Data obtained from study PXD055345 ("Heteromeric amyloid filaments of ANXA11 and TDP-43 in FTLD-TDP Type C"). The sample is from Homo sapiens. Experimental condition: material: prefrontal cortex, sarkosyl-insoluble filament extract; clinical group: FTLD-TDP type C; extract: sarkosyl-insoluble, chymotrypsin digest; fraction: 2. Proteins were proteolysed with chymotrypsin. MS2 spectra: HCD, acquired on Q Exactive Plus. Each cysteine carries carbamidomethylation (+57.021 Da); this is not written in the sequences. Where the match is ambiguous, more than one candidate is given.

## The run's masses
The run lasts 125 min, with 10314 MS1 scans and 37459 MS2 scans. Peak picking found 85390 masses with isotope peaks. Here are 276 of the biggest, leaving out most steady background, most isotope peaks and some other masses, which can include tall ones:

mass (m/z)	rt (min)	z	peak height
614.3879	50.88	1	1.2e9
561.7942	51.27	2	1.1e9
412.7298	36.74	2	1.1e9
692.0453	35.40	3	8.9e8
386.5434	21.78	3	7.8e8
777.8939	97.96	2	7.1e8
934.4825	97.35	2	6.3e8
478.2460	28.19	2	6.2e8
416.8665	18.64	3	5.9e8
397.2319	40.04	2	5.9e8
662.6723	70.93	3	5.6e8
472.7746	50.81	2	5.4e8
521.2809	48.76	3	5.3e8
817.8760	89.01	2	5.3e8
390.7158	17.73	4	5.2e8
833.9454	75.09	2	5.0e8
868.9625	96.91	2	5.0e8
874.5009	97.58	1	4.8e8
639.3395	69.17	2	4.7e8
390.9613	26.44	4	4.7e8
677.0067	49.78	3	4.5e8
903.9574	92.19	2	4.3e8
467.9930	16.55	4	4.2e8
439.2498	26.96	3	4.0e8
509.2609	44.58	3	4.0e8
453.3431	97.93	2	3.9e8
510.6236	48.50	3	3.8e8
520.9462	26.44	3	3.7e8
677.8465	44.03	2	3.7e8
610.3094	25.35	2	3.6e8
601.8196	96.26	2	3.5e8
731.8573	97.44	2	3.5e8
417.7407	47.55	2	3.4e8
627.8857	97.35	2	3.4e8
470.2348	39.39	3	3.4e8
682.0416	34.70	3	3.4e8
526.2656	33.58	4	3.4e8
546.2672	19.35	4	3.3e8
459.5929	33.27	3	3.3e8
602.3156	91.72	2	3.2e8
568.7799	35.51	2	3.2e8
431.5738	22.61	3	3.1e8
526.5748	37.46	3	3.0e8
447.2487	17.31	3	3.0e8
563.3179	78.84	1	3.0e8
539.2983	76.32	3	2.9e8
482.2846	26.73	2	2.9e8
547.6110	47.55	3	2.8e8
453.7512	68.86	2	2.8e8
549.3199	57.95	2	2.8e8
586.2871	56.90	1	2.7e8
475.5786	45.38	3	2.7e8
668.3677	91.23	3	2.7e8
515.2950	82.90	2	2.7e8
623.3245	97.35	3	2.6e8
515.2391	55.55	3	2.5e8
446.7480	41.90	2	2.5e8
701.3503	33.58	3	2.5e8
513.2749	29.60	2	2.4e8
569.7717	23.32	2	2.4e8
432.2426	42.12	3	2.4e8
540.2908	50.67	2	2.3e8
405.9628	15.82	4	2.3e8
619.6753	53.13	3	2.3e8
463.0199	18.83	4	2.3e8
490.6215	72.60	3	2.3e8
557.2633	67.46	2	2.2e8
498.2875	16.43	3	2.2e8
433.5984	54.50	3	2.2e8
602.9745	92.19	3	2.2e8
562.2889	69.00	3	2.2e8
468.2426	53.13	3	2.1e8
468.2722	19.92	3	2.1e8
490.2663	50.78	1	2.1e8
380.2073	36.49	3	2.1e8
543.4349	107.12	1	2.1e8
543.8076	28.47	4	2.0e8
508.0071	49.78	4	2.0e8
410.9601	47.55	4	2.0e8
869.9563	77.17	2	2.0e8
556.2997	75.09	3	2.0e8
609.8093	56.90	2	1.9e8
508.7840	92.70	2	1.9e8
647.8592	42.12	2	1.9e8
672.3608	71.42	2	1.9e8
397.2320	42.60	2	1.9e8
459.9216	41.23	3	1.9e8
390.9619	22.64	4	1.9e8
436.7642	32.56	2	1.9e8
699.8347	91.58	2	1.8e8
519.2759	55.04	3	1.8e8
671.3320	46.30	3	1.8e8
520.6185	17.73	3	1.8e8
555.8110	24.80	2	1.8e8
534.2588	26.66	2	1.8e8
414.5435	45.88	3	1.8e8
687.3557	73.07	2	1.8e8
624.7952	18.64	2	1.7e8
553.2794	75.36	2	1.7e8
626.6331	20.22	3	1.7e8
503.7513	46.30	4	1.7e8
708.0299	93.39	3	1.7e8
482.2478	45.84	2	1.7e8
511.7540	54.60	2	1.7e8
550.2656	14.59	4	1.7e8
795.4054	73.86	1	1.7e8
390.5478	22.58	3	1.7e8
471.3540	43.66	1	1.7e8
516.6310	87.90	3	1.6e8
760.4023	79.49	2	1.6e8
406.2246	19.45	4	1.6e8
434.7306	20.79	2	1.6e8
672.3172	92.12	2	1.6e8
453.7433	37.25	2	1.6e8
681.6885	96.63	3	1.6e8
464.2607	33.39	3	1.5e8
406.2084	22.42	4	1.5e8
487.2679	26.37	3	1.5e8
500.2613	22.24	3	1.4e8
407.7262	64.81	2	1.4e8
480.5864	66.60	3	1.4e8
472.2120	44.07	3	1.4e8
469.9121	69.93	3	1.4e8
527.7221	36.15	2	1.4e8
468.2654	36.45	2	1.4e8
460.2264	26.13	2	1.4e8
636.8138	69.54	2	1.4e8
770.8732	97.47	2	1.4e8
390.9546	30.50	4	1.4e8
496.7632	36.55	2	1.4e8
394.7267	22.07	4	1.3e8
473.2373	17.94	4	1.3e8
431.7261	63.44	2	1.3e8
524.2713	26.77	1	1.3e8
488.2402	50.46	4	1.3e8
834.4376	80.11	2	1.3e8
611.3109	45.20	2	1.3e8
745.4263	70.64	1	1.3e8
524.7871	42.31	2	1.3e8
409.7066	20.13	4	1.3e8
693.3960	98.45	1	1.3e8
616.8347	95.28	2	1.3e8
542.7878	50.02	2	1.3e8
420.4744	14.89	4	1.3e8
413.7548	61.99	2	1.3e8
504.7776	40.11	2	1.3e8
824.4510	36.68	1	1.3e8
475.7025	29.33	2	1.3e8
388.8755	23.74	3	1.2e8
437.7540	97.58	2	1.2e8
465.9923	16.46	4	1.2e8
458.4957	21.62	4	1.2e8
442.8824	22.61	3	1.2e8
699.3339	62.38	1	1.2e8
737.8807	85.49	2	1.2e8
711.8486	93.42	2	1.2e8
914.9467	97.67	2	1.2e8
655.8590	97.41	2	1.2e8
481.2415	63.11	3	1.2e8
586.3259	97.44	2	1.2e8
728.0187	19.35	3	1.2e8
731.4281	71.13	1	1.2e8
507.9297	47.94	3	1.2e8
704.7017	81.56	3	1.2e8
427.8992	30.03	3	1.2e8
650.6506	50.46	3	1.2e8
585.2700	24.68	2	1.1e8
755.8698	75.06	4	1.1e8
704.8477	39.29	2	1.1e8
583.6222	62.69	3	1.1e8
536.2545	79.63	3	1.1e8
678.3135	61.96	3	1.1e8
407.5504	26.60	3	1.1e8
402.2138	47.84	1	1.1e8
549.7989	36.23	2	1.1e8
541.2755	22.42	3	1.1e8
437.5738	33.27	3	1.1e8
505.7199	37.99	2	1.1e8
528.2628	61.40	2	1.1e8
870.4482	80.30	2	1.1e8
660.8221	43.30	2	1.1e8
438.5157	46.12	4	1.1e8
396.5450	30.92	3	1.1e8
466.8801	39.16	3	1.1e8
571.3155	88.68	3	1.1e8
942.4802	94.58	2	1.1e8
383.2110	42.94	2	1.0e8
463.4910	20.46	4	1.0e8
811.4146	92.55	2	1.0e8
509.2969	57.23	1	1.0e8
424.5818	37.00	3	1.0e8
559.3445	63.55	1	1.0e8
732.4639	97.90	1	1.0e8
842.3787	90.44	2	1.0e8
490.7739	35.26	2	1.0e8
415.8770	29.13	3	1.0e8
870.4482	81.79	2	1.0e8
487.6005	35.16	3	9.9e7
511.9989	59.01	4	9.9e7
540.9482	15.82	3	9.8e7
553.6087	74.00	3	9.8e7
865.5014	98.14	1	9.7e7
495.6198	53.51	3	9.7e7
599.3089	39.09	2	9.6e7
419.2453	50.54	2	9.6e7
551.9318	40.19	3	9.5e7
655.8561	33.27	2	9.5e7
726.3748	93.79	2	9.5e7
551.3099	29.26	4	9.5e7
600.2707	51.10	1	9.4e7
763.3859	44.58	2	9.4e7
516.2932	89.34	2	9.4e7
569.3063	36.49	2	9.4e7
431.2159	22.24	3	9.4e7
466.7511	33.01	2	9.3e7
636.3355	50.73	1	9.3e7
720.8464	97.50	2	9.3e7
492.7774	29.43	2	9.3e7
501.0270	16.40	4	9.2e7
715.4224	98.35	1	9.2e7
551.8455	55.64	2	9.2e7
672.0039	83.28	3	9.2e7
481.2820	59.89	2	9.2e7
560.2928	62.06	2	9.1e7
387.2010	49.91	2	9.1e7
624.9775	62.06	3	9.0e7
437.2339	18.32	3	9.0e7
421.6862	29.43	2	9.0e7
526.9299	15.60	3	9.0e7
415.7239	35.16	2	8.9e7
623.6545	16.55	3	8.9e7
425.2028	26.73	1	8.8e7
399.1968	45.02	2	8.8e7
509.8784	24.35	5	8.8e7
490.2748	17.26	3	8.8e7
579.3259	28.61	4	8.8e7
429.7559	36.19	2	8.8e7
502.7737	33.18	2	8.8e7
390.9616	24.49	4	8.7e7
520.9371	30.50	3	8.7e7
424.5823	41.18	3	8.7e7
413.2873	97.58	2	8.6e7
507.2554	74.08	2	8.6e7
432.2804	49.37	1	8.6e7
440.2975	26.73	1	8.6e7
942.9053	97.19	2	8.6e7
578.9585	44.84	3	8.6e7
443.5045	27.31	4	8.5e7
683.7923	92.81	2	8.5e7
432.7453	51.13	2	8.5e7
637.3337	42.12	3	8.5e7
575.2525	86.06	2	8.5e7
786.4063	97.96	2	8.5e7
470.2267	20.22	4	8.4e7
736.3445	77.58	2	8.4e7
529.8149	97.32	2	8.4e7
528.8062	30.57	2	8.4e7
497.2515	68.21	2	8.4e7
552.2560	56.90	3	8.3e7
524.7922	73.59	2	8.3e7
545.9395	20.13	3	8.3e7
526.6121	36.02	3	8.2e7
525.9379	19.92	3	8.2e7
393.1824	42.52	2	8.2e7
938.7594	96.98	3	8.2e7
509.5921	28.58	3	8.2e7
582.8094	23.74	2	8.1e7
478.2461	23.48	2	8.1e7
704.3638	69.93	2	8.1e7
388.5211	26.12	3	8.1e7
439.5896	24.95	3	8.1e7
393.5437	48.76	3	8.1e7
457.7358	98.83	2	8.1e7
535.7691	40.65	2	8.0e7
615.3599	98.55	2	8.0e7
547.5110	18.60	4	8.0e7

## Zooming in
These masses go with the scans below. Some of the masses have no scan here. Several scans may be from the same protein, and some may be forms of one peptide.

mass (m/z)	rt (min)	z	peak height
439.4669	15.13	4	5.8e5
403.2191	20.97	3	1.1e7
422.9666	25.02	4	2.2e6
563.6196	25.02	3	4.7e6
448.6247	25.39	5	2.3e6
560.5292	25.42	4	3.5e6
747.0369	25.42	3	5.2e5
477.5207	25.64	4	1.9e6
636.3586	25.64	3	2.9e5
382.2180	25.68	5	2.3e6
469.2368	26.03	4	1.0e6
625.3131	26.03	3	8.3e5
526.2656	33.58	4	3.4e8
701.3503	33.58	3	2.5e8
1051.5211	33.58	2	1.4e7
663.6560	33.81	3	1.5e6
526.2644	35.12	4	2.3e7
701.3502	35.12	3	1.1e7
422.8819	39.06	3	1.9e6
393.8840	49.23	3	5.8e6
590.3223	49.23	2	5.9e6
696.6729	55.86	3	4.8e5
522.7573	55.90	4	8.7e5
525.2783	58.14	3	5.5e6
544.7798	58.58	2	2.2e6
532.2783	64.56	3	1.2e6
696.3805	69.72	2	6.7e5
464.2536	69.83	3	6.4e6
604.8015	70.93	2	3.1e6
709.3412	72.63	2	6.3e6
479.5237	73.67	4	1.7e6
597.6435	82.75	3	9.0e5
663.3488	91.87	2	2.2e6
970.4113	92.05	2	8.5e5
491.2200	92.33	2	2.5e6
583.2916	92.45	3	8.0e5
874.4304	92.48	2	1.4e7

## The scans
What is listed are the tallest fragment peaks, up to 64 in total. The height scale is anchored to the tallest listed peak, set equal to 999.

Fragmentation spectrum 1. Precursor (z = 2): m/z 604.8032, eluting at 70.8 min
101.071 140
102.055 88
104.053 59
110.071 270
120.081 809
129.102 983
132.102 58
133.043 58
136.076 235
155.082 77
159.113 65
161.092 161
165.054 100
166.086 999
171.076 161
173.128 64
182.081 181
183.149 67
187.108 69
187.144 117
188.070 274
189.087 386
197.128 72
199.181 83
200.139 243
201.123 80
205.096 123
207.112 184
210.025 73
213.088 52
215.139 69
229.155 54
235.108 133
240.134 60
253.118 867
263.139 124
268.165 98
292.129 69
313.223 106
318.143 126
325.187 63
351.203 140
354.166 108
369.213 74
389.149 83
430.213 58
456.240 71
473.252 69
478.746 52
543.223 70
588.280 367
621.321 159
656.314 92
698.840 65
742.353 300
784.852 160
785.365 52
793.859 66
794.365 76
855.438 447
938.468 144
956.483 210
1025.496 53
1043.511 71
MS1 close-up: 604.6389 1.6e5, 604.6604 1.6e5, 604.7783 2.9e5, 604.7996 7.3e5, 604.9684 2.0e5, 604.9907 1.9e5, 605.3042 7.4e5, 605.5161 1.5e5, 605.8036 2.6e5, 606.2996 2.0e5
Suggested sequence: AKICDPGLTSF
Estimated confidence: very strong, 99%
Source protein: Calcium/calmodulin-dependent protein kinase type II subunit beta (CAMK2B, Q13554)
Marked peaks:
y(1): 166.086
y(2): 253.118
y(3): 354.166
y(6): 621.321
b(2): 200.139
b(3): 313.223
b(4): 473.252
b(5): 588.280
b(7): 742.353
b(8): 855.438
b(9): 956.483
b(9)++: 478.746
b(10): 1043.511
y(2)-H2O: 235.108
b(9)-H2O: 938.468
PG internal: 155.082
TS-CO internal: 161.092
TS-H2O internal: 171.076
LT-CO internal: 187.144
TS internal: 189.087
LT-H2O internal: 197.128
DP internal: 213.088
LT internal: 215.139
PGL internal: 268.165
PGLT internal: 369.213
ICD internal: 389.149
imm. F: 120.081
imm. C(cam): 133.043

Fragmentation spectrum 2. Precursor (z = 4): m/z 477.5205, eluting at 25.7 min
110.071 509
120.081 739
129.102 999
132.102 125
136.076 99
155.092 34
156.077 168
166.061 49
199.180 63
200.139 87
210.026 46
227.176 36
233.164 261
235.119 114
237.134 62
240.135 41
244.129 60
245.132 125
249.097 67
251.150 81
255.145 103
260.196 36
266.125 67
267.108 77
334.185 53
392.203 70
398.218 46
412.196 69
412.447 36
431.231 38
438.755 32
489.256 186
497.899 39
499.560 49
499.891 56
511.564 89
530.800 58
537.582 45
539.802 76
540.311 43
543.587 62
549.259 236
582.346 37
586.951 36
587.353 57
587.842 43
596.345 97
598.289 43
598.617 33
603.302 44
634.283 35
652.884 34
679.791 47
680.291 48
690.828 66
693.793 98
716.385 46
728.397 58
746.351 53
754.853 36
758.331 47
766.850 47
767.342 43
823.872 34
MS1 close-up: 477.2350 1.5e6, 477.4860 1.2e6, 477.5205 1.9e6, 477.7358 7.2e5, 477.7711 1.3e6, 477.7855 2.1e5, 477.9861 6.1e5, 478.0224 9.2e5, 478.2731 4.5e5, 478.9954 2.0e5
Suggested sequence: AKNSKPIHTTILNPHVH
Estimated confidence: very strong, 99%
Source protein: Calcium/calmodulin-dependent protein kinase type II subunit beta (CAMK2B, Q13554)
Marked peaks:
y(1): 156.077
y(2): 255.145
y(3): 392.203
y(4): 489.256
y(4)++: 245.132
y(5): 603.302
y(6): 716.385
b(2): 200.139
b(8)++: 438.755
b(10)++: 539.802
b(11)++: 596.345
b(12)++: 652.884
y(2)-H2O: 237.134
b(10)-H2O++: 530.800
PHV internal: 334.185
imm. H: 110.071

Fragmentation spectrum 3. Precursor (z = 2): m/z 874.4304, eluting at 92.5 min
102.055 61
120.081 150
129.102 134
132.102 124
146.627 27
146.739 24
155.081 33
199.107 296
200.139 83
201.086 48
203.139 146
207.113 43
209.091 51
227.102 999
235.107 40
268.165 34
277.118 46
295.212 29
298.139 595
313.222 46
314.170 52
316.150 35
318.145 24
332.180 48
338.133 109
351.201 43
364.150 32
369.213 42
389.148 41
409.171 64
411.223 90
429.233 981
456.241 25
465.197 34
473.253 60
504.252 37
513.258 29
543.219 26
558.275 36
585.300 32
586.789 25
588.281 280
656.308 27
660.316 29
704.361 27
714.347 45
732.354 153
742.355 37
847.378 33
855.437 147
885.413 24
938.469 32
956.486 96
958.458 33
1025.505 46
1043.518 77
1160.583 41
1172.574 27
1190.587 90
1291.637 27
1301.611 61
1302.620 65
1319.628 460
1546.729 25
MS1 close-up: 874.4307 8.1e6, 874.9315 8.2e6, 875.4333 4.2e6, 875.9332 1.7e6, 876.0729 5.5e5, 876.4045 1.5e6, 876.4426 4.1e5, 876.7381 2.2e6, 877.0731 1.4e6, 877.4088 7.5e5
Compared with scan 1, the neutral mass is about 539.25 Da heavier. The peaks in common include that scan's b(2), b(3), b(4), b(5), b(7), b(8), b(9) and b(10). Shifted by that mass: scan 1's y(6) to 1160.583 (y(11) here).
Suggested sequence: AKICDPGLTSFEPEAL
Estimated confidence: very strong, 99%
Source protein: Calcium/calmodulin-dependent protein kinase type II subunit beta (CAMK2B, Q13554)
Marked peaks:
y(1): 132.102
y(2): 203.139
y(3): 332.180
y(4): 429.233
y(5): 558.275
y(11): 1160.583
b(2): 200.139
b(3): 313.222
b(4): 473.253
b(5): 588.281
b(7): 742.355
b(8): 855.437
b(9): 956.486
b(10): 1043.518
b(11): 1190.587
b(12): 1319.628
b(12)++: 660.316
y(3)-H2O: 314.170
y(4)-H2O: 411.223
b(3)-H2O: 295.212
b(9)-H2O: 938.469
b(10)-H2O: 1025.505
b(10)-H2O++: 513.258
b(11)-H2O: 1172.574
b(11)-H2O++: 586.789
b(12)-H2O: 1301.611
a(12): 1291.637
PG internal: 155.081
EP-CO internal: 199.107
EA internal: 201.086
SF-CO internal: 207.113
EP-H2O internal: 209.091
EP internal: 227.102
SF internal: 235.107
PGL internal: 268.165
FE internal: 277.118
PEA internal: 298.139
SFE internal: 364.150
PGLT internal: 369.213
ICD internal: 389.148
PGLTS internal: 456.241
TSFE internal: 465.197
imm. E: 102.055
imm. F: 120.081
b(12)-H2O isotope: 1302.620

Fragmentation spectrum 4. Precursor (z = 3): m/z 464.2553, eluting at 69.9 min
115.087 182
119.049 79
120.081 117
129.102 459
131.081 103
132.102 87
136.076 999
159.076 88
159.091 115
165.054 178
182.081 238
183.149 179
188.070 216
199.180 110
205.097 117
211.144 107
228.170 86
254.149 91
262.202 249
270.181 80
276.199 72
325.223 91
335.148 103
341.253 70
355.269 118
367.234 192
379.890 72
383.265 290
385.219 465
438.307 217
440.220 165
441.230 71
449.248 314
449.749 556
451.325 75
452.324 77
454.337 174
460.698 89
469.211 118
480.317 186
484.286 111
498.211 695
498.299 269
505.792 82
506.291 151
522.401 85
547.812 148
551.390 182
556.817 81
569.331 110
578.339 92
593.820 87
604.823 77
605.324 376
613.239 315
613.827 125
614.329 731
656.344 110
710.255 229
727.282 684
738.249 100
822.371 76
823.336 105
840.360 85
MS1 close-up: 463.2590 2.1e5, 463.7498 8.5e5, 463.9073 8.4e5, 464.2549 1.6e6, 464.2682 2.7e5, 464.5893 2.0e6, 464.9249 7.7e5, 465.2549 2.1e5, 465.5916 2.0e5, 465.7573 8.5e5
Suggested sequence: VKLLPLNDCRY
Estimated confidence: very strong, 99%
Source protein: Cofilin-2 (CFL2, Q9Y281)
Marked peaks:
y(1): 182.081
y(3): 498.211
y(4): 613.239
y(5): 727.282
y(6): 840.360
y(7)++: 469.211
b(2): 228.170
b(3): 341.253
b(4): 454.337
b(5): 551.390
b(5)++: 276.199
y(5)-NH3: 710.255
y(6)-NH3: 823.336
y(7)-NH3++: 460.698
b(2)-NH3: 211.144
KLL internal: 355.269
KLLP internal: 452.324
imm. Y: 136.076

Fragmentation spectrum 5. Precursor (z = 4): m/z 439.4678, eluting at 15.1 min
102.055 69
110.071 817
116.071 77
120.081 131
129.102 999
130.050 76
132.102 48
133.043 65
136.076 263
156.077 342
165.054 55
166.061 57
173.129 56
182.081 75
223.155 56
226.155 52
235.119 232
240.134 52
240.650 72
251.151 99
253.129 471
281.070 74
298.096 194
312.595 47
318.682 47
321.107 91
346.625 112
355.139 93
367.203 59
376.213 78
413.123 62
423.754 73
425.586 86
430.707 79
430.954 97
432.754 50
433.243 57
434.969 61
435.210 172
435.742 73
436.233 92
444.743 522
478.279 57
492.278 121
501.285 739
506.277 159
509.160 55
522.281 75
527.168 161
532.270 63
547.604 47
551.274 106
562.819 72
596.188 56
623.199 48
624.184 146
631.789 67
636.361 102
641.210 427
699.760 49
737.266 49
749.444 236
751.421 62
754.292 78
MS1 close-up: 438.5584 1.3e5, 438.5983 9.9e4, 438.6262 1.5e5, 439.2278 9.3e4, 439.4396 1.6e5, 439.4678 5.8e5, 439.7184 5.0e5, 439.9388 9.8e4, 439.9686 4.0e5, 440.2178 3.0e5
Suggested sequence: CHDNNIIHRDVKPH
Estimated confidence: very strong, 99%
Source protein: Peripheral plasma membrane protein CASK (CASK, O14936)
Marked peaks:
y(1): 156.077
y(2): 253.129
y(4)++: 240.650
y(6): 751.421
y(6)++: 376.213
y(7)++: 444.743
y(8)++: 501.285
b(2): 298.096
b(3): 413.123
b(4): 527.168
b(5): 641.210
b(5)++: 321.107
b(6): 754.292
y(2)-H2O: 235.119
y(7)-H2O++: 435.742
y(7)-NH3++: 436.233
y(8)-H2O++: 492.278
b(4)-H2O: 509.160
b(5)-H2O: 623.199
b(5)-NH3: 624.184
b(5)-NH3++: 312.595
b(6)-NH3: 737.266
a(1): 133.043
parent-H2O++++: 434.969
parent-NH3++++: 435.210
IH-CO internal: 223.155
KP internal: 226.155
IH internal: 251.151
NIIH internal: 478.279
IHRD internal: 522.281
imm. H: 110.071

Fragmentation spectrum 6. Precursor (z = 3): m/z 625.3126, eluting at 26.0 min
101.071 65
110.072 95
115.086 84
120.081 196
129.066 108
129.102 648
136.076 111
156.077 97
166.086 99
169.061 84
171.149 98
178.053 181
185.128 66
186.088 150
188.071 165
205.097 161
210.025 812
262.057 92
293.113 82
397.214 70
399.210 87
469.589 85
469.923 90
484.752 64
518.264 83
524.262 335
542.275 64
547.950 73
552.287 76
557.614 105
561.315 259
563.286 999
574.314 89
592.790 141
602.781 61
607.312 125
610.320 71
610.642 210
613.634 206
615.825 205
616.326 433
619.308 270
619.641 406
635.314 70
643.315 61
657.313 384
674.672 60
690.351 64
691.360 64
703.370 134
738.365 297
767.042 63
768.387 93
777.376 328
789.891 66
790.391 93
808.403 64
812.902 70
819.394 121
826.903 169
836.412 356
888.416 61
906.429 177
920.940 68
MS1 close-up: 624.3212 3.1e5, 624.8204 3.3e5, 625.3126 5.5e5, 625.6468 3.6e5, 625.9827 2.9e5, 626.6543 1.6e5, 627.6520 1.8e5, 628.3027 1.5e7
Suggested sequence: GQGRPRTSQSEETRVW
Estimated confidence: strong, 90%
Source protein: Calcium/calmodulin-dependent protein kinase type II subunit beta (CAMK2B, Q13554) (or a close relative)
Marked peaks:
y(1): 205.097
y(4): 561.315
y(5): 690.351
y(6): 819.394
y(7): 906.429
y(12)++: 738.365
b(2): 186.088
b(4): 399.210
b(9)++: 484.752
b(11)++: 592.790
b(12)++: 657.313
y(7)-H2O: 888.416
y(10)-H2O++: 602.781
y(14)-NH3++: 836.412
b(2)-NH3: 169.061
b(14)-NH3++: 777.376
b(15)-NH3++: 826.903
parent-H2O+++: 619.308
parent-NH3+++: 619.641
imm. Q: 101.071

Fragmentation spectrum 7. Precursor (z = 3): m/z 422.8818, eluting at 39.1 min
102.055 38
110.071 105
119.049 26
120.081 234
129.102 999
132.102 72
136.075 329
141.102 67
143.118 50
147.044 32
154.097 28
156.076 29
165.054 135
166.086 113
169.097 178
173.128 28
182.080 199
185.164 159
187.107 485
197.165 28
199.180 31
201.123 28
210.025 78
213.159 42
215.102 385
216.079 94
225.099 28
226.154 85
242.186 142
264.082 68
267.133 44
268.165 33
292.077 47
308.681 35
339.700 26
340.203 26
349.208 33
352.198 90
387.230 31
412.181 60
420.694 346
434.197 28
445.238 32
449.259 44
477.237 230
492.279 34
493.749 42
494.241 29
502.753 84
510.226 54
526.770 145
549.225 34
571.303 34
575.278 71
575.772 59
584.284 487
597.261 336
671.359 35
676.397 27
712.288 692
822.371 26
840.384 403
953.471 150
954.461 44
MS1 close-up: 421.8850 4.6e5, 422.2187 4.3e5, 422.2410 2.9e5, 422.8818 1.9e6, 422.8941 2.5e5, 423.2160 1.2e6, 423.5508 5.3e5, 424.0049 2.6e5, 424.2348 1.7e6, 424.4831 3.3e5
Suggested sequence: VDVLKDSGRDY
Estimated confidence: very strong, 99%
Source protein: Apolipoprotein A-I (APOA1, P02647)
Marked peaks:
y(1): 182.080
y(4): 510.226
y(5): 597.261
y(6): 712.288
y(7): 840.384
y(7)++: 420.694
y(8): 953.471
y(8)++: 477.237
y(9)++: 526.770
y(10)++: 584.284
b(2): 215.102
y(7)-H2O: 822.371
y(7)-NH3++: 412.181
y(10)-H2O++: 575.278
y(10)-NH3++: 575.772
a(2): 187.107
VL-CO internal: 185.164
VL internal: 213.159
LK internal: 242.186
imm. Y: 136.075

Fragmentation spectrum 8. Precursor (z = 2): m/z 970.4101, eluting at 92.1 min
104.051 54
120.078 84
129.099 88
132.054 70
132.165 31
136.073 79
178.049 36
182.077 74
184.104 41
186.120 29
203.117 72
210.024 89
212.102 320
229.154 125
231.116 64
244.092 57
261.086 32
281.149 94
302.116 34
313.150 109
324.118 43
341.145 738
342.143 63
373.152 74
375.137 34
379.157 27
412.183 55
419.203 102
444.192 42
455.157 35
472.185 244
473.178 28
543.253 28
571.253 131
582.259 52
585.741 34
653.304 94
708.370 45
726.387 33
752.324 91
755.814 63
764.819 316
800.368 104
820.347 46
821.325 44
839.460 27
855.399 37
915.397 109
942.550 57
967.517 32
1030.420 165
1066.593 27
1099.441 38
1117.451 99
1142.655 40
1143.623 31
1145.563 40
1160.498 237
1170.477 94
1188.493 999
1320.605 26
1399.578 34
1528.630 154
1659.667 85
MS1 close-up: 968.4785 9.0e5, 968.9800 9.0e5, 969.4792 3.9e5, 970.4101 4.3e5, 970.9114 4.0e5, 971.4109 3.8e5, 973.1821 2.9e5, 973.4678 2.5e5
Suggested sequence: RFDYAFDDSAPNEMVY
Estimated confidence: very strong, 99%
Source protein: Kinesin-like protein KIF2A (KIF2A, O00139)
Marked peaks:
y(2): 281.149
y(3): 412.183
y(6): 752.324
b(3): 419.203
b(4): 582.259
b(5): 653.304
b(6): 800.368
b(7): 915.397
b(8): 1030.420
b(9): 1117.451
b(10): 1188.493
b(12): 1399.578
b(13): 1528.630
b(13)++: 764.819
b(14): 1659.667
b(9)-H2O: 1099.441
b(10)-H2O: 1170.477
b(10)-H2O++: 585.741
b(13)-H2O++: 755.814
b(14)-H2O++: 821.325
a(10): 1160.498
PN internal: 212.102
MV internal: 231.116
NE internal: 244.092
PNE internal: 341.145
PNEM internal: 472.185
PNEMV internal: 571.253
imm. M: 104.051
imm. F: 120.078

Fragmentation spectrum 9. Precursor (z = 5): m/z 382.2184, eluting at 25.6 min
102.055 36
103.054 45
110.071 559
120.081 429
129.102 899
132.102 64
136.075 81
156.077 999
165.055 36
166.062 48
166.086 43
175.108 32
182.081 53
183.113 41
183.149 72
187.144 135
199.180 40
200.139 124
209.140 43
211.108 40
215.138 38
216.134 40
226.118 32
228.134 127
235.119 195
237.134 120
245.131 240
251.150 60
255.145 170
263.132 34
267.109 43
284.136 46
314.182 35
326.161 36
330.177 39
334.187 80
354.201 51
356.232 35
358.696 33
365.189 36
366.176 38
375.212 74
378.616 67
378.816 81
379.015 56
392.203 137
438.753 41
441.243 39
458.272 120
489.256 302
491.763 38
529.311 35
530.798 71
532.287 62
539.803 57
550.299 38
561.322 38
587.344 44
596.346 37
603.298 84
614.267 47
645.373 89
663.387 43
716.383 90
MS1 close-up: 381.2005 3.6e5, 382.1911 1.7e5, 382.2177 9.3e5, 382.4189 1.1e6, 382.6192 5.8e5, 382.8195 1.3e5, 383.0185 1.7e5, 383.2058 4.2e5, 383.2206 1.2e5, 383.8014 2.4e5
The same neutral mass as scan 2, in a different charge state and at about the same time. The peaks in common include scan 2's b(11)++, y(1), y(2), y(3), y(4), y(4)++, y(5) and y(6).
Suggested sequence: AKNSKPIHTTILNPHVH
Estimated confidence: very strong, 99%
Source protein: Calcium/calmodulin-dependent protein kinase type II subunit beta (CAMK2B, Q13554)
Marked peaks:
y(1): 156.077
y(2): 255.145
y(3): 392.203
y(4): 489.256
y(4)++: 245.131
y(5): 603.298
y(6): 716.383
y(6)++: 358.696
b(2): 200.139
b(3): 314.182
b(5): 529.311
b(8)++: 438.753
b(10)++: 539.803
b(11)++: 596.346
y(2)-H2O: 237.134
b(2)-NH3: 183.113
b(10)-H2O++: 530.798
b(11)-H2O++: 587.344
parent-H2O^5: 378.616
parent-NH3^5: 378.816
TI-CO internal: 187.144
TI internal: 215.138
SK internal: 216.134
LN internal: 228.134
PH internal: 235.119
IH internal: 251.150
KNS internal: 330.177
PHV internal: 334.187
KNSK internal: 458.272
PIHTT internal: 550.299
imm. H: 110.071
parent-NH3^5 isotope: 379.015

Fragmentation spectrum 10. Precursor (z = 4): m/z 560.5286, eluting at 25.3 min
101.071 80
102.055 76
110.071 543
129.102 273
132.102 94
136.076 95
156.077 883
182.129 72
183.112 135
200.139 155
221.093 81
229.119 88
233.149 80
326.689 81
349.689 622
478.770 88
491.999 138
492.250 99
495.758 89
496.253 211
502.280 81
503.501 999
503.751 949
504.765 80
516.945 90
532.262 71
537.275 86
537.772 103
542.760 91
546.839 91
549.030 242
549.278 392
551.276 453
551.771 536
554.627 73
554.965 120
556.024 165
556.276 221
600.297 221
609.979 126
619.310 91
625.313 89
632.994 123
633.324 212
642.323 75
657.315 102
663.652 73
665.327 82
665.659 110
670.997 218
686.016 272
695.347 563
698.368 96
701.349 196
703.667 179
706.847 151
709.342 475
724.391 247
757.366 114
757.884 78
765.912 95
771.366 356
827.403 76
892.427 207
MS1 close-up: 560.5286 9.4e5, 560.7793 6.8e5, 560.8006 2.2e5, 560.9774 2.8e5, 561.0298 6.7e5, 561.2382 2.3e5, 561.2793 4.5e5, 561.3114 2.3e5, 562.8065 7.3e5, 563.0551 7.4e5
Suggested sequence: IDGQGRPRTSQSEETRVWH
Estimated confidence: strong, 90%
Source protein: Calcium/calmodulin-dependent protein kinase type II subunit beta (CAMK2B, Q13554) (or a close relative)
Marked peaks:
y(1): 156.077
y(5): 698.368
y(5)++: 349.689
y(6): 827.403
y(17)+++: 670.997
y(17)++++: 503.501
y(18)+++: 709.342
b(2): 229.119
b(12)++: 642.323
b(13)++: 706.847
b(14)++: 771.366
b(16)+++: 600.297
b(17)+++: 633.324
b(18)+++: 695.347
parent-H2O++++: 556.024
parent-NH3++++: 556.276
imm. Q: 101.071
imm. E: 102.055
imm. H: 110.071
y(17)++++ isotope: 503.751

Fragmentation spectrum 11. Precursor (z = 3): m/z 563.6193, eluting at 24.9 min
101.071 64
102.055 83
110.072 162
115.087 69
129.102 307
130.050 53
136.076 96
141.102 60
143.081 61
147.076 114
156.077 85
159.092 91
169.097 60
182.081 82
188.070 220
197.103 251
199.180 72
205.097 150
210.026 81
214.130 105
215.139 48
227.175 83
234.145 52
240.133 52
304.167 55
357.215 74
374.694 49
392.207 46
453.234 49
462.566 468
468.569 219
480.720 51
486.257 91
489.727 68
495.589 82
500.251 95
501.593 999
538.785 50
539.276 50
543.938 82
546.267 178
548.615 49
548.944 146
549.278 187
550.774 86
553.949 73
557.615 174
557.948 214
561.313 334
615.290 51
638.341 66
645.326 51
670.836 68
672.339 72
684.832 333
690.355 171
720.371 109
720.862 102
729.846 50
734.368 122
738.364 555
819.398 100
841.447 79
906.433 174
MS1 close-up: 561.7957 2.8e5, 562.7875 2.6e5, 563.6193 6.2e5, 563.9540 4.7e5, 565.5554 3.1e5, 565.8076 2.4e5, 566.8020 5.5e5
Relative to scan 6, the neutral mass is about 185.08 Da lighter. The peaks in common include scan 6's y(1), y(4), y(5), y(6), y(7) and y(12)++. Moved by the same mass, divided by the ion's charge: scan 6's b(4) to 214.130 (b(2) here), b(11)++ to 500.251 (b(9)++ here).
Suggested sequence: GRPRTSQSEETRVW
Estimated confidence: very strong, 99%
Source protein: Calcium/calmodulin-dependent protein kinase type II subunit beta (CAMK2B, Q13554) (or a close relative)
Marked peaks:
y(1): 205.097
y(2): 304.167
y(4): 561.313
y(5): 690.355
y(6): 819.398
y(7): 906.433
y(12)++: 738.364
b(2): 214.130
b(4)++: 234.145
b(9)++: 500.251
b(11)++: 615.290
y(5)-H2O: 672.339
y(12)-NH3++: 729.846
b(2)-NH3: 197.103
b(6)-NH3: 638.341
b(12)-NH3++: 684.832
b(13)-NH3++: 734.368
parent-H2O+++: 557.615
parent-NH3+++: 557.948
imm. Q: 101.071
imm. E: 102.055
imm. W: 159.092

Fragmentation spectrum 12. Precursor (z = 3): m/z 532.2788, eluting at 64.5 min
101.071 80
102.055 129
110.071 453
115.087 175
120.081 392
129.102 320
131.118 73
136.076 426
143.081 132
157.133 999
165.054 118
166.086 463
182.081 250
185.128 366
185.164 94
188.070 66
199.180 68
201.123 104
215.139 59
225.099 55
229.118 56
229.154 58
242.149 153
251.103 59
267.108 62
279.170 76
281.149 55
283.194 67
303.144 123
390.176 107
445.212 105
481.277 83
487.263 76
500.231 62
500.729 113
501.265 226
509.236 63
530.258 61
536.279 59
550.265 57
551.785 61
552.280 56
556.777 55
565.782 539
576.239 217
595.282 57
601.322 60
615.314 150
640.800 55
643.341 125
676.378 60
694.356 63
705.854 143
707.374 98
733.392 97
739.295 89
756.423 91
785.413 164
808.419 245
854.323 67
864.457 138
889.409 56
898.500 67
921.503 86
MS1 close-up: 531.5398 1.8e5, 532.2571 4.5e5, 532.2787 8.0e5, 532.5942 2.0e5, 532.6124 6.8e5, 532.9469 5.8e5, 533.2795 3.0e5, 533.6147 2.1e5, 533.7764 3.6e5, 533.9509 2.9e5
Suggested sequence: ALLQTHDVVAHEVY
Estimated confidence: weak, 60%
Other contenders: anything else (weak, 40%)
Source protein: Peripheral plasma membrane protein CASK (CASK, O14936), if the peptide is right
Marked peaks:
y(1): 182.081
y(2): 281.149
y(12)++: 705.854
b(2): 185.128
b(13)++: 707.374
y(11)-NH3++: 640.800
a(2): 157.133
imm. Q: 101.071
imm. E: 102.055
imm. H: 110.071
imm. Y: 136.076

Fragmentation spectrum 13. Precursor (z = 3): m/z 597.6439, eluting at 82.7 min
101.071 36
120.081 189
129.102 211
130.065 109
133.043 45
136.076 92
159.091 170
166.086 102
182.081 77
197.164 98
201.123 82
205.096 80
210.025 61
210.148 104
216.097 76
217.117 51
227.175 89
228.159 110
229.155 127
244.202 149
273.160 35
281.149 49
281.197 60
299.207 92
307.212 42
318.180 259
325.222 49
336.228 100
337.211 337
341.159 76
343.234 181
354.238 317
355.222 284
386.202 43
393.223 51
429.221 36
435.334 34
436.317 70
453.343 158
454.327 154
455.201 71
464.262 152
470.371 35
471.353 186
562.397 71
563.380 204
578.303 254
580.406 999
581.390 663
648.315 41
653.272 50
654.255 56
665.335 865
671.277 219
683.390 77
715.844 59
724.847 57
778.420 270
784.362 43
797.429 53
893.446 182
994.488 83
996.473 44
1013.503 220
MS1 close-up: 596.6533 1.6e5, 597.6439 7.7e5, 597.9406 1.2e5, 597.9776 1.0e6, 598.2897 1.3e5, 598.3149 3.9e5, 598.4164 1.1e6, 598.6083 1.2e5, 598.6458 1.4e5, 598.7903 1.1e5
Suggested sequence: KTLPGWNTDISNARAF
Estimated confidence: very strong, 99%
Source protein: Adenylosuccinate synthetase isozyme 2 (ADSS2, P30520)
Marked peaks:
y(1): 166.086
y(3): 393.223
y(4): 464.262
y(5): 578.303
y(6): 665.335
y(7): 778.420
y(8): 893.446
y(9): 994.488
y(13)++: 724.847
b(3): 343.234
b(6): 683.390
b(7): 797.429
b(9): 1013.503
y(6)-NH3: 648.315
y(13)-H2O++: 715.844
b(3)-H2O: 325.222
b(9)-NH3: 996.473
PGW internal: 341.159
ISNA internal: 386.202
SNAR internal: 429.221
PGWN internal: 455.201
PGWNTD internal: 671.277
imm. F: 120.081
imm. W: 159.091

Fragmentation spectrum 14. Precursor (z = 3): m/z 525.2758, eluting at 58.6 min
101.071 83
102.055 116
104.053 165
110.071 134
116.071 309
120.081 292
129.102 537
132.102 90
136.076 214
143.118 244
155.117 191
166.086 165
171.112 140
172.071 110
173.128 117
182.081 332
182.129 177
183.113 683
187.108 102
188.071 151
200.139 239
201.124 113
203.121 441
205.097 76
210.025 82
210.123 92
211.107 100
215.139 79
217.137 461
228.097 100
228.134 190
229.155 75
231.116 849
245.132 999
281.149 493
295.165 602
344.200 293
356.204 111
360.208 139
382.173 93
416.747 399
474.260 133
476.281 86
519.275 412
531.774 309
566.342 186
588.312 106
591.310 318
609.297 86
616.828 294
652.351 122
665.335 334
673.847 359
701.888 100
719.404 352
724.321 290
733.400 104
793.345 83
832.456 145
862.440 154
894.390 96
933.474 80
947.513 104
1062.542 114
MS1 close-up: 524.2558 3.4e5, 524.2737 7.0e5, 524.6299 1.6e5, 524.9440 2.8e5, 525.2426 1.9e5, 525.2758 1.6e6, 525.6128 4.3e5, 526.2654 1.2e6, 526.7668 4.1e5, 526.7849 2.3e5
Suggested sequence: QVNGLDDIKDRSTL
Estimated confidence: very strong, 99%
Source protein: Cofilin-2 (CFL2, Q9Y281)
Marked peaks:
y(1): 132.102
y(4): 476.281
y(5): 591.310
y(6): 719.404
y(6)++: 360.208
y(7)++: 416.747
y(8): 947.513
y(8)++: 474.260
y(9): 1062.542
y(9)++: 531.774
y(10)++: 588.312
y(11)++: 616.828
y(12)++: 673.847
b(2): 228.134
y(2)-H2O: 215.139
y(12)-NH3++: 665.335
b(2)-H2O: 210.123
b(2)-NH3: 211.107
b(4)-NH3: 382.173
b(6)-H2O: 609.297
b(7)-H2O: 724.321
a(1): 101.071
a(2): 200.139
parent-H2O+++: 519.275

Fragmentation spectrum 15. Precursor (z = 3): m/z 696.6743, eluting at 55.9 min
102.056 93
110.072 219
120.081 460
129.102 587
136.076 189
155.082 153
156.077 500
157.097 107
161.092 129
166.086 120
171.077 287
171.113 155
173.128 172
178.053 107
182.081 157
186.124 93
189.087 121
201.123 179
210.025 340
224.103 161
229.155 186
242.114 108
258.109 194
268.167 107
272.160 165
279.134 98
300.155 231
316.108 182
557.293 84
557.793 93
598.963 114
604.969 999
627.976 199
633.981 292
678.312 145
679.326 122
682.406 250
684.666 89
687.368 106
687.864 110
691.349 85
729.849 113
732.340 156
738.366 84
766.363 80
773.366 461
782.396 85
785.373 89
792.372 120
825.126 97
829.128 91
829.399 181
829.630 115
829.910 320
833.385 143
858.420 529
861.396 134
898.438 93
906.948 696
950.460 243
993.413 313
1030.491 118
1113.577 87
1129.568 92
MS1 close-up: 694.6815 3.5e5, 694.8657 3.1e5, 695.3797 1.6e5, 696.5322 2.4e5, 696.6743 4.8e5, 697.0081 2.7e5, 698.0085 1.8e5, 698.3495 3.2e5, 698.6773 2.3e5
Suggested sequence: TSSPGLSTEDLKREASICH
Estimated confidence: very strong, 99%
Source protein: Peripheral plasma membrane protein CASK (CASK, O14936)
Marked peaks:
y(1): 156.077
y(2): 316.108
y(9): 1113.577
y(9)++: 557.293
y(11)++: 679.326
y(12)++: 729.849
y(13)++: 773.366
y(14)++: 829.910
y(15)++: 858.420
y(16)++: 906.948
y(16)+++: 604.969
y(17)++: 950.460
y(17)+++: 633.981
b(2): 189.087
y(16)-NH3++: 898.438
b(2)-H2O: 171.077
b(3)-H2O: 258.109
a(2): 161.092
SPG-H2O internal: 224.103
SPG internal: 242.114
PGL internal: 268.167
ASI internal: 272.160
imm. E: 102.056
imm. H: 110.072
y(9)++ isotope: 557.793

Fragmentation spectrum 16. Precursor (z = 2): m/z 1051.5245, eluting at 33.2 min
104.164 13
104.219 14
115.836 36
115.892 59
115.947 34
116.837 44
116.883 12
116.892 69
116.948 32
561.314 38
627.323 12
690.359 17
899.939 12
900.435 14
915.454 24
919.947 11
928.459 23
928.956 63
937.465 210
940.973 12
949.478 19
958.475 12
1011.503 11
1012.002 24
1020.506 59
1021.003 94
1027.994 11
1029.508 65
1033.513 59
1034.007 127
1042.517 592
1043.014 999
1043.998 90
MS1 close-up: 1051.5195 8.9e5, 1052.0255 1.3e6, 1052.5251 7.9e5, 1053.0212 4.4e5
Compared with scan 6, the neutral mass is about 228.12 Da heavier. Recurring here: scan 6's y(4) and y(5). Moved by the same mass: scan 6's b(4) to 627.323 (b(6) here).
Suggested sequence: IDGQGRPRTSQSEETRVW
Estimated confidence: strong, 90%
Source protein: Calcium/calmodulin-dependent protein kinase type II subunit beta (CAMK2B, Q13554) (or a close relative)
Marked peaks:
y(4): 561.314
y(5): 690.359
y(16)++: 937.465
b(6): 627.323
b(16)++: 899.939
b(17)++: 949.478
y(15)-NH3++: 900.435
y(16)-H2O++: 928.459
y(16)-NH3++: 928.956
b(17)-NH3++: 940.973
parent-H2O++: 1042.517
parent-NH3++: 1043.014

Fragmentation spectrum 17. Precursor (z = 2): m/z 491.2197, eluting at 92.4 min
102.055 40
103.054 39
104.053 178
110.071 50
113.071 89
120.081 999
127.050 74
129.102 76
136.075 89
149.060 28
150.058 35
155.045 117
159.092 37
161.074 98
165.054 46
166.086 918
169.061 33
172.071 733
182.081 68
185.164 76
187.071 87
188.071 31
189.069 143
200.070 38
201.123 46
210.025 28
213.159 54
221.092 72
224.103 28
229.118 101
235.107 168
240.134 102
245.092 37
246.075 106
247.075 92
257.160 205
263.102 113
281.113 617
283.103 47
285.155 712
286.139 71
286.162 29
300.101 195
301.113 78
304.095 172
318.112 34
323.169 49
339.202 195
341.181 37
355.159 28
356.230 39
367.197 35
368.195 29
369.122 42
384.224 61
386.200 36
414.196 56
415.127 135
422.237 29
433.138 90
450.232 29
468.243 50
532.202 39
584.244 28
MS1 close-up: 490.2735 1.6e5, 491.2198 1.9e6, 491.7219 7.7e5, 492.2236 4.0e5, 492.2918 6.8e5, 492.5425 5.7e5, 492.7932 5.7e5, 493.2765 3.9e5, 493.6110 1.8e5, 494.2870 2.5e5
Suggested sequence: GNLVEGMDF
Estimated confidence: very strong, 99%
Source protein: Calcium/calmodulin-dependent protein kinase type II subunit beta (CAMK2B, Q13554) (or a close relative)
Marked peaks:
y(1): 166.086
y(2): 281.113
b(2): 172.071
b(3): 285.155
b(4): 384.224
y(2)-H2O: 263.102
b(2)-NH3: 155.045
b(4)-NH3: 367.197
a(3): 257.160
a(4): 356.230
GM-CO internal: 161.074
EG-H2O internal: 169.061
LV-CO internal: 185.164
EG internal: 187.071
GM internal: 189.069
VE-CO internal: 201.123
LV internal: 213.159
VE internal: 229.118
MD internal: 247.075
VEG internal: 286.139
EGM-H2O internal: 300.101
GMD internal: 304.095
EGM internal: 318.112
EGMD internal: 433.138
imm. E: 102.055
imm. M: 104.053
imm. F: 120.081

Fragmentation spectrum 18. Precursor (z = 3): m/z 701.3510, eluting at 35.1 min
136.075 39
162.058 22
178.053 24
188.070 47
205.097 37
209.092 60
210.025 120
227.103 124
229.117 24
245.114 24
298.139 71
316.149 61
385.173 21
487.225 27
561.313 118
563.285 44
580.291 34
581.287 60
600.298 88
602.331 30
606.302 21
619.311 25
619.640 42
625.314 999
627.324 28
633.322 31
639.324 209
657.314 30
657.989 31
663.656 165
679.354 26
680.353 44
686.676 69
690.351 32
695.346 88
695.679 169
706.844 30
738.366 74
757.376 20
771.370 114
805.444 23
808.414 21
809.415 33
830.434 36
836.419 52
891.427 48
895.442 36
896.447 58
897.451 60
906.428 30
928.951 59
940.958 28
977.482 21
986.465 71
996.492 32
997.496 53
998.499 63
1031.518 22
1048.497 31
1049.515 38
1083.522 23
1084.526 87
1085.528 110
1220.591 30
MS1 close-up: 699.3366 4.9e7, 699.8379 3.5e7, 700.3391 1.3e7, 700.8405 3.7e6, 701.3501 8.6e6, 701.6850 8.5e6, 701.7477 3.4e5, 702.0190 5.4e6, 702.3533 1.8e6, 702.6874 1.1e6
Same neutral mass as scan 16, in a different charge state, but 2 min later. Recurring here: that scan's b(6), y(4) and y(5).
Suggested sequence: IDGQGRPRTSQSEETRVW
Estimated confidence: strong, 90%
Source protein: Calcium/calmodulin-dependent protein kinase type II subunit beta (CAMK2B, Q13554) (or a close relative)
Marked peaks:
y(1): 205.097
y(4): 561.313
y(5): 690.351
y(7): 906.428
y(12)++: 738.366
y(15)+++: 606.302
y(16)+++: 625.314
y(17)+++: 663.656
b(2): 229.117
b(6): 627.324
b(13)++: 706.844
b(14)++: 771.370
y(14)-NH3++: 836.419
y(16)-NH3++: 928.951
y(17)-NH3++: 986.465
b(12)-H2O++: 633.322
b(16)-NH3++: 891.427
b(17)-NH3++: 940.958
parent-H2O+++: 695.346
parent-NH3+++: 695.679

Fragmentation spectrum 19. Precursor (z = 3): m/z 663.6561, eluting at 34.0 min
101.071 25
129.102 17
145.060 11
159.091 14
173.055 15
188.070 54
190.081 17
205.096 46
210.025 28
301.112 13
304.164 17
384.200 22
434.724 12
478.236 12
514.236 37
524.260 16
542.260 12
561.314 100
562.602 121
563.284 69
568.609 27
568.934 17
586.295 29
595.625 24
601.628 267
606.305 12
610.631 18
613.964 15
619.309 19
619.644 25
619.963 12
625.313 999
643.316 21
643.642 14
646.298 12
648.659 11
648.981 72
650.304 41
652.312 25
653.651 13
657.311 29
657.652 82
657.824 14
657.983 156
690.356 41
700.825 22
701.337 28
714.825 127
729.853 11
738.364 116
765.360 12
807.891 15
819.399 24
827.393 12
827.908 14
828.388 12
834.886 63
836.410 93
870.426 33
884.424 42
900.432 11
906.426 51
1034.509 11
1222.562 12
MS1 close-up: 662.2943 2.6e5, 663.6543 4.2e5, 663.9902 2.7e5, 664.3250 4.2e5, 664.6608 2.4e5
Compared with scan 18, this peptide measures about 113.08 Da lighter. The peaks in common include that scan's y(1), y(4), y(5), y(7), y(12)++, y(15)+++ and y(16)+++. Moved by the same mass, divided by the ion's charge: that scan's b(6) to 514.236 (b(5) here), b(13)++ to 650.304 (b(12)++ here), b(14)++ to 714.825 (b(13)++ here).
Suggested sequence: DGQGRPRTSQSEETRVW
Estimated confidence: very strong, 99%
Source protein: Calcium/calmodulin-dependent protein kinase type II subunit beta (CAMK2B, Q13554) (or a close relative)
Marked peaks:
y(1): 205.096
y(2): 304.164
y(4): 561.314
y(5): 690.356
y(6): 819.399
y(7): 906.426
y(8): 1034.509
y(10): 1222.562
y(12)++: 738.364
y(15)+++: 606.305
y(16)+++: 625.313
b(2): 173.055
b(3): 301.112
b(5): 514.236
b(7)++: 384.200
b(8)++: 434.724
b(9)++: 478.236
b(10)++: 542.260
b(12)++: 650.304
b(13)++: 714.825
b(14)++: 765.360
y(12)-NH3++: 729.853
y(13)-NH3++: 807.891
y(14)-NH3++: 836.410
y(15)-NH3++: 900.432
b(15)-NH3++: 834.886
b(16)-NH3++: 884.424
a(2): 145.060
parent-H2O+++: 657.652
parent-NH3+++: 657.983
imm. Q: 101.071
imm. W: 159.091

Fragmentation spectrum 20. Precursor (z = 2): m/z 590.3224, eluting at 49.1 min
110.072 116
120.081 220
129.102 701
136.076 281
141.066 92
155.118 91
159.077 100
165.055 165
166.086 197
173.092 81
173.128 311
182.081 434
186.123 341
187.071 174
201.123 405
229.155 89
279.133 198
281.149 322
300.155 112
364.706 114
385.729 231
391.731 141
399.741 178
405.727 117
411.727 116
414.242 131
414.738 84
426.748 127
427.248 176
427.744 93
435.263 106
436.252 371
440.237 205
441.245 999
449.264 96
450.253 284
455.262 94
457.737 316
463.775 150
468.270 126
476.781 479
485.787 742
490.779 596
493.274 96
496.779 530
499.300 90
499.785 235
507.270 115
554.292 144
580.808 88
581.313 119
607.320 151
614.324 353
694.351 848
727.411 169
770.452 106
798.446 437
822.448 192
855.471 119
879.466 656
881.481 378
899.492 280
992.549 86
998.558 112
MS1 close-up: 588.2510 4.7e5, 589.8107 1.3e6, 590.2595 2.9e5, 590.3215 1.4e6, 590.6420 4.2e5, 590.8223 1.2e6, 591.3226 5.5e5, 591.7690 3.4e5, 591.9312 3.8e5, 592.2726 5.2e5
Suggested sequence: DRVKDLATVY
Estimated confidence: very strong, 99%
Source protein: Apolipoprotein A-I (APOA1, P02647)
Marked peaks:
y(1): 182.081
y(2): 281.149
b(4): 499.300
b(5): 614.324
b(6): 727.411
b(7): 798.446
b(8): 899.492
b(8)++: 450.253
b(9): 998.558
b(9)++: 499.785
b(8)-H2O: 881.481
b(8)-H2O++: 441.245
b(9)-H2O++: 490.779
a(7): 770.452
parent-H2O++: 581.313
imm. Y: 136.076
Likely co-fragmented peptide: ADLGKSARDVF (2+, m/z 589.81): y(1) 166.086, b(2) 187.071, b(3) 300.155, y(5) 607.320, y(6) 694.351, y(7) 822.448, y(8) 879.466, y(9) 992.549

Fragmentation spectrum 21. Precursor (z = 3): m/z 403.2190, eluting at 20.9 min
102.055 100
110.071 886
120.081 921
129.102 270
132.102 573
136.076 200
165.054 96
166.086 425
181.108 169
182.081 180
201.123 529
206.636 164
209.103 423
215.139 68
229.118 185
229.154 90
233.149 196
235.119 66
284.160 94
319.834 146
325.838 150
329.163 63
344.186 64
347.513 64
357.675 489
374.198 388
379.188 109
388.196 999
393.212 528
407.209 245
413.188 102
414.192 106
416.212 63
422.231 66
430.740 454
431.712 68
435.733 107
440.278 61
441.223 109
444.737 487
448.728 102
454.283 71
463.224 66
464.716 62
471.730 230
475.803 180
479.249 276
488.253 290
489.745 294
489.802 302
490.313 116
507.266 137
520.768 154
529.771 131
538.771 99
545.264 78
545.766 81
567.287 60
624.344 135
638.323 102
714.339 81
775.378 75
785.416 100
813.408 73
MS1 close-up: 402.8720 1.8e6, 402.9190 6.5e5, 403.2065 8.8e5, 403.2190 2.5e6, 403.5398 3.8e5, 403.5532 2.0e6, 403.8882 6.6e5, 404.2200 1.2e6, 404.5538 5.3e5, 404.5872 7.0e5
Suggested sequence: HAKATEHLSTL
Estimated confidence: strong, 95%
Source protein: Apolipoprotein A-I (APOA1, P02647)
Marked peaks:
y(1): 132.102
y(2): 233.149
b(2): 209.103
b(6): 638.323
b(7): 775.378
b(7)++: 388.196
b(8)++: 444.737
b(9)++: 488.253
y(2)-H2O: 215.139
b(7)-H2O++: 379.188
b(8)-H2O++: 435.733
b(9)-H2O++: 479.249
b(10)-H2O++: 529.771
a(2): 181.108
imm. E: 102.055
imm. H: 110.071

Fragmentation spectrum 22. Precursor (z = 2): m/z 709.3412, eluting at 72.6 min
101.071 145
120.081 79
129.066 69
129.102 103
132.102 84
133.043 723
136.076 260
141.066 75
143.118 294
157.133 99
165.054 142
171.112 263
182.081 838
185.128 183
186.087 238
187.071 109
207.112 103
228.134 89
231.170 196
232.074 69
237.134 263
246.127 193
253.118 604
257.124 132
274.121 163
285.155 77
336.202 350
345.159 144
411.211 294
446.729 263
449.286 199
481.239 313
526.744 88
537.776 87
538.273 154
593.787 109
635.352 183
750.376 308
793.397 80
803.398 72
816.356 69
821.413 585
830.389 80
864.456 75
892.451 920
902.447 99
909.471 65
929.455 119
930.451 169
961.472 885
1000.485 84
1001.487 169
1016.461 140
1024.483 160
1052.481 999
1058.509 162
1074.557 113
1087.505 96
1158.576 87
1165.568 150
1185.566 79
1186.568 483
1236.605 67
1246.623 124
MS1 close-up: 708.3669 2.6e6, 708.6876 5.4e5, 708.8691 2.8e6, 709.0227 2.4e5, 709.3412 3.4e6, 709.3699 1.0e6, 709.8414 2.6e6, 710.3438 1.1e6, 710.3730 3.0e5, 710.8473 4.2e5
Suggested sequence: VHVIGEDAACIAY
Estimated confidence: very strong, 99%
Source protein: Calcium/calmodulin-dependent protein kinase type II subunit beta (CAMK2B, Q13554) (or a close relative)
Marked peaks:
y(1): 182.081
y(2): 253.118
b(2): 237.134
b(3): 336.202
b(4): 449.286
b(6): 635.352
b(7): 750.376
b(8): 821.413
b(8)++: 411.211
b(9): 892.451
b(9)++: 446.729
b(10): 1052.481
b(10)++: 526.744
b(11): 1165.568
b(12): 1236.605
b(8)-H2O: 803.398
a(9): 864.456
a(10): 1024.483
IG-CO internal: 143.118
IA-CO internal: 157.133
IG internal: 171.112
IA internal: 185.128
GE internal: 187.071
AC internal: 232.074
CI-CO internal: 246.127
CI internal: 274.121
ACI internal: 345.159
imm. C(cam): 133.043
imm. Y: 136.076

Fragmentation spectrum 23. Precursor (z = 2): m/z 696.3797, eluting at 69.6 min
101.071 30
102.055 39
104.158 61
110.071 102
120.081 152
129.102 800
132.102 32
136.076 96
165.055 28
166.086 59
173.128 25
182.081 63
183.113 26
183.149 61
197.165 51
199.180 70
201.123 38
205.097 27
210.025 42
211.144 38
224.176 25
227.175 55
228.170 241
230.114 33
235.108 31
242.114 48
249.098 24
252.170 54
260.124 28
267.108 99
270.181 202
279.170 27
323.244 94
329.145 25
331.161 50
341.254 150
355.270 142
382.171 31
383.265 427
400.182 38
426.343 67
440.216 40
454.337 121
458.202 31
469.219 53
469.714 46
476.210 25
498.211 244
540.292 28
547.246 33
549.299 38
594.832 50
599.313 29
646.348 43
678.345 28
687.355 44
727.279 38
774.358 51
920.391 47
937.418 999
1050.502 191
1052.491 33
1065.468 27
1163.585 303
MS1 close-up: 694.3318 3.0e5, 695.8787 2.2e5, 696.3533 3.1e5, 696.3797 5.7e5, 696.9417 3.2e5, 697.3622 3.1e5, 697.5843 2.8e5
Suggested sequence: VKLLPLNDCRY selected as M+1
Estimated confidence: very strong, 99%
Source protein: Cofilin-2 (CFL2, Q9Y281)
Marked peaks:
y(1): 182.081
y(3): 498.211
y(5): 727.279
y(7): 937.418
y(8): 1050.502
y(9): 1163.585
y(10)++: 646.348
b(2): 228.170
b(3): 341.254
b(4): 454.337
y(7)-NH3: 920.391
b(2)-NH3: 211.144
b(3)-H2O: 323.244
a(4): 426.343
LL-CO internal: 199.180
LL internal: 227.175
KLL internal: 355.270
PLND internal: 440.216
imm. Y: 136.076

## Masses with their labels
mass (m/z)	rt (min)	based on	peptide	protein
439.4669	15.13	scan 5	CHDNNIIHRDVKPH	CASK
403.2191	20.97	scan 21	HAKATEHLSTL	APOA1
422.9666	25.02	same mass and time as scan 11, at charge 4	GRPRTSQSEETRVW	CAMK2B (or a close relative)
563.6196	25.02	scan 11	GRPRTSQSEETRVW	CAMK2B (or a close relative)
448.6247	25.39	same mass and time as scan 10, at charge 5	IDGQGRPRTSQSEETRVWH	CAMK2B (or a close relative)
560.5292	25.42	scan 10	IDGQGRPRTSQSEETRVWH	CAMK2B (or a close relative)
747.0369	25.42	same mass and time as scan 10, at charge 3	IDGQGRPRTSQSEETRVWH	CAMK2B (or a close relative)
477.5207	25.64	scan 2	AKNSKPIHTTILNPHVH	CAMK2B
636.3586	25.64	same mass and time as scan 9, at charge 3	AKNSKPIHTTILNPHVH	CAMK2B
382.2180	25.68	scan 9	AKNSKPIHTTILNPHVH	CAMK2B
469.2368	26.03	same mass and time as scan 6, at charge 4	GQGRPRTSQSEETRVW	CAMK2B (or a close relative)
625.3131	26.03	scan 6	GQGRPRTSQSEETRVW	CAMK2B (or a close relative)
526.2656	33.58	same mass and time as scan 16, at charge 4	IDGQGRPRTSQSEETRVW	CAMK2B (or a close relative)
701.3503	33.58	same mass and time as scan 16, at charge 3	IDGQGRPRTSQSEETRVW	CAMK2B (or a close relative)
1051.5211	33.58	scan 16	IDGQGRPRTSQSEETRVW	CAMK2B (or a close relative)
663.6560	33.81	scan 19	DGQGRPRTSQSEETRVW	CAMK2B (or a close relative)
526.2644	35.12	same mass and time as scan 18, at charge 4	IDGQGRPRTSQSEETRVW	CAMK2B (or a close relative)
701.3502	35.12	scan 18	IDGQGRPRTSQSEETRVW	CAMK2B (or a close relative)
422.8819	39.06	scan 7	VDVLKDSGRDY	APOA1
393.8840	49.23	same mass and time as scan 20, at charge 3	DRVKDLATVY	APOA1
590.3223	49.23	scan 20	DRVKDLATVY	APOA1
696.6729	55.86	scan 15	TSSPGLSTEDLKREASICH	CASK
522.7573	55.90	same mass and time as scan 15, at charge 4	TSSPGLSTEDLKREASICH	CASK
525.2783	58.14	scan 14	QVNGLDDIKDRSTL	CFL2
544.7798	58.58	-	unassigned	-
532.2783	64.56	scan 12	ALLQTHDVVAHEVY (uncertain)	CASK, if the peptide is right
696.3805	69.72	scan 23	VKLLPLNDCRY selected as M+1	CFL2
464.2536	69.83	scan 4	VKLLPLNDCRY	CFL2
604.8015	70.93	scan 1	AKICDPGLTSF	CAMK2B
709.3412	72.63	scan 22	VHVIGEDAACIAY	CAMK2B (or a close relative)
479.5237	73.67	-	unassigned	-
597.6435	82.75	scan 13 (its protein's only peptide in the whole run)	KTLPGWNTDISNARAF	ADSS2 (rests on one peptide)
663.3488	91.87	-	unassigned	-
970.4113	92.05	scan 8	RFDYAFDDSAPNEMVY	KIF2A
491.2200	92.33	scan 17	GNLVEGMDF	CAMK2B (or a close relative)
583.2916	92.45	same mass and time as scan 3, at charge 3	AKICDPGLTSFEPEAL	CAMK2B
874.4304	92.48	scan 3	AKICDPGLTSFEPEAL	CAMK2B

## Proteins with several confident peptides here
- Scans 1, 2, 3, 6, 9, 10, 11, 16, 17, 18, 19 and 22: 10 peptides of Calcium/calmodulin-dependent protein kinase type II subunit beta (CAMK2B, Q13554). These scans cover residues 558-582, 592-619 and 626-644 of its 666 residues. 7 of the peptides could also come from a close relative.
- Scans 4, 14 and 23: 2 peptides of Cofilin-2 (CFL2, Q9Y281). These scans cover residues 72-82 and 136-149 of its 166 residues.
- Scans 5 and 15: 2 peptides of Peripheral plasma membrane protein CASK (CASK, O14936). These scans cover residues 49-67 and 132-145 of its 926 residues. Scan 12 may belong here too.
- Scans 7, 20 and 21: 3 peptides of Apolipoprotein A-I (APOA1, P02647). These scans cover residues 33-53 and 217-227 of its 267 residues.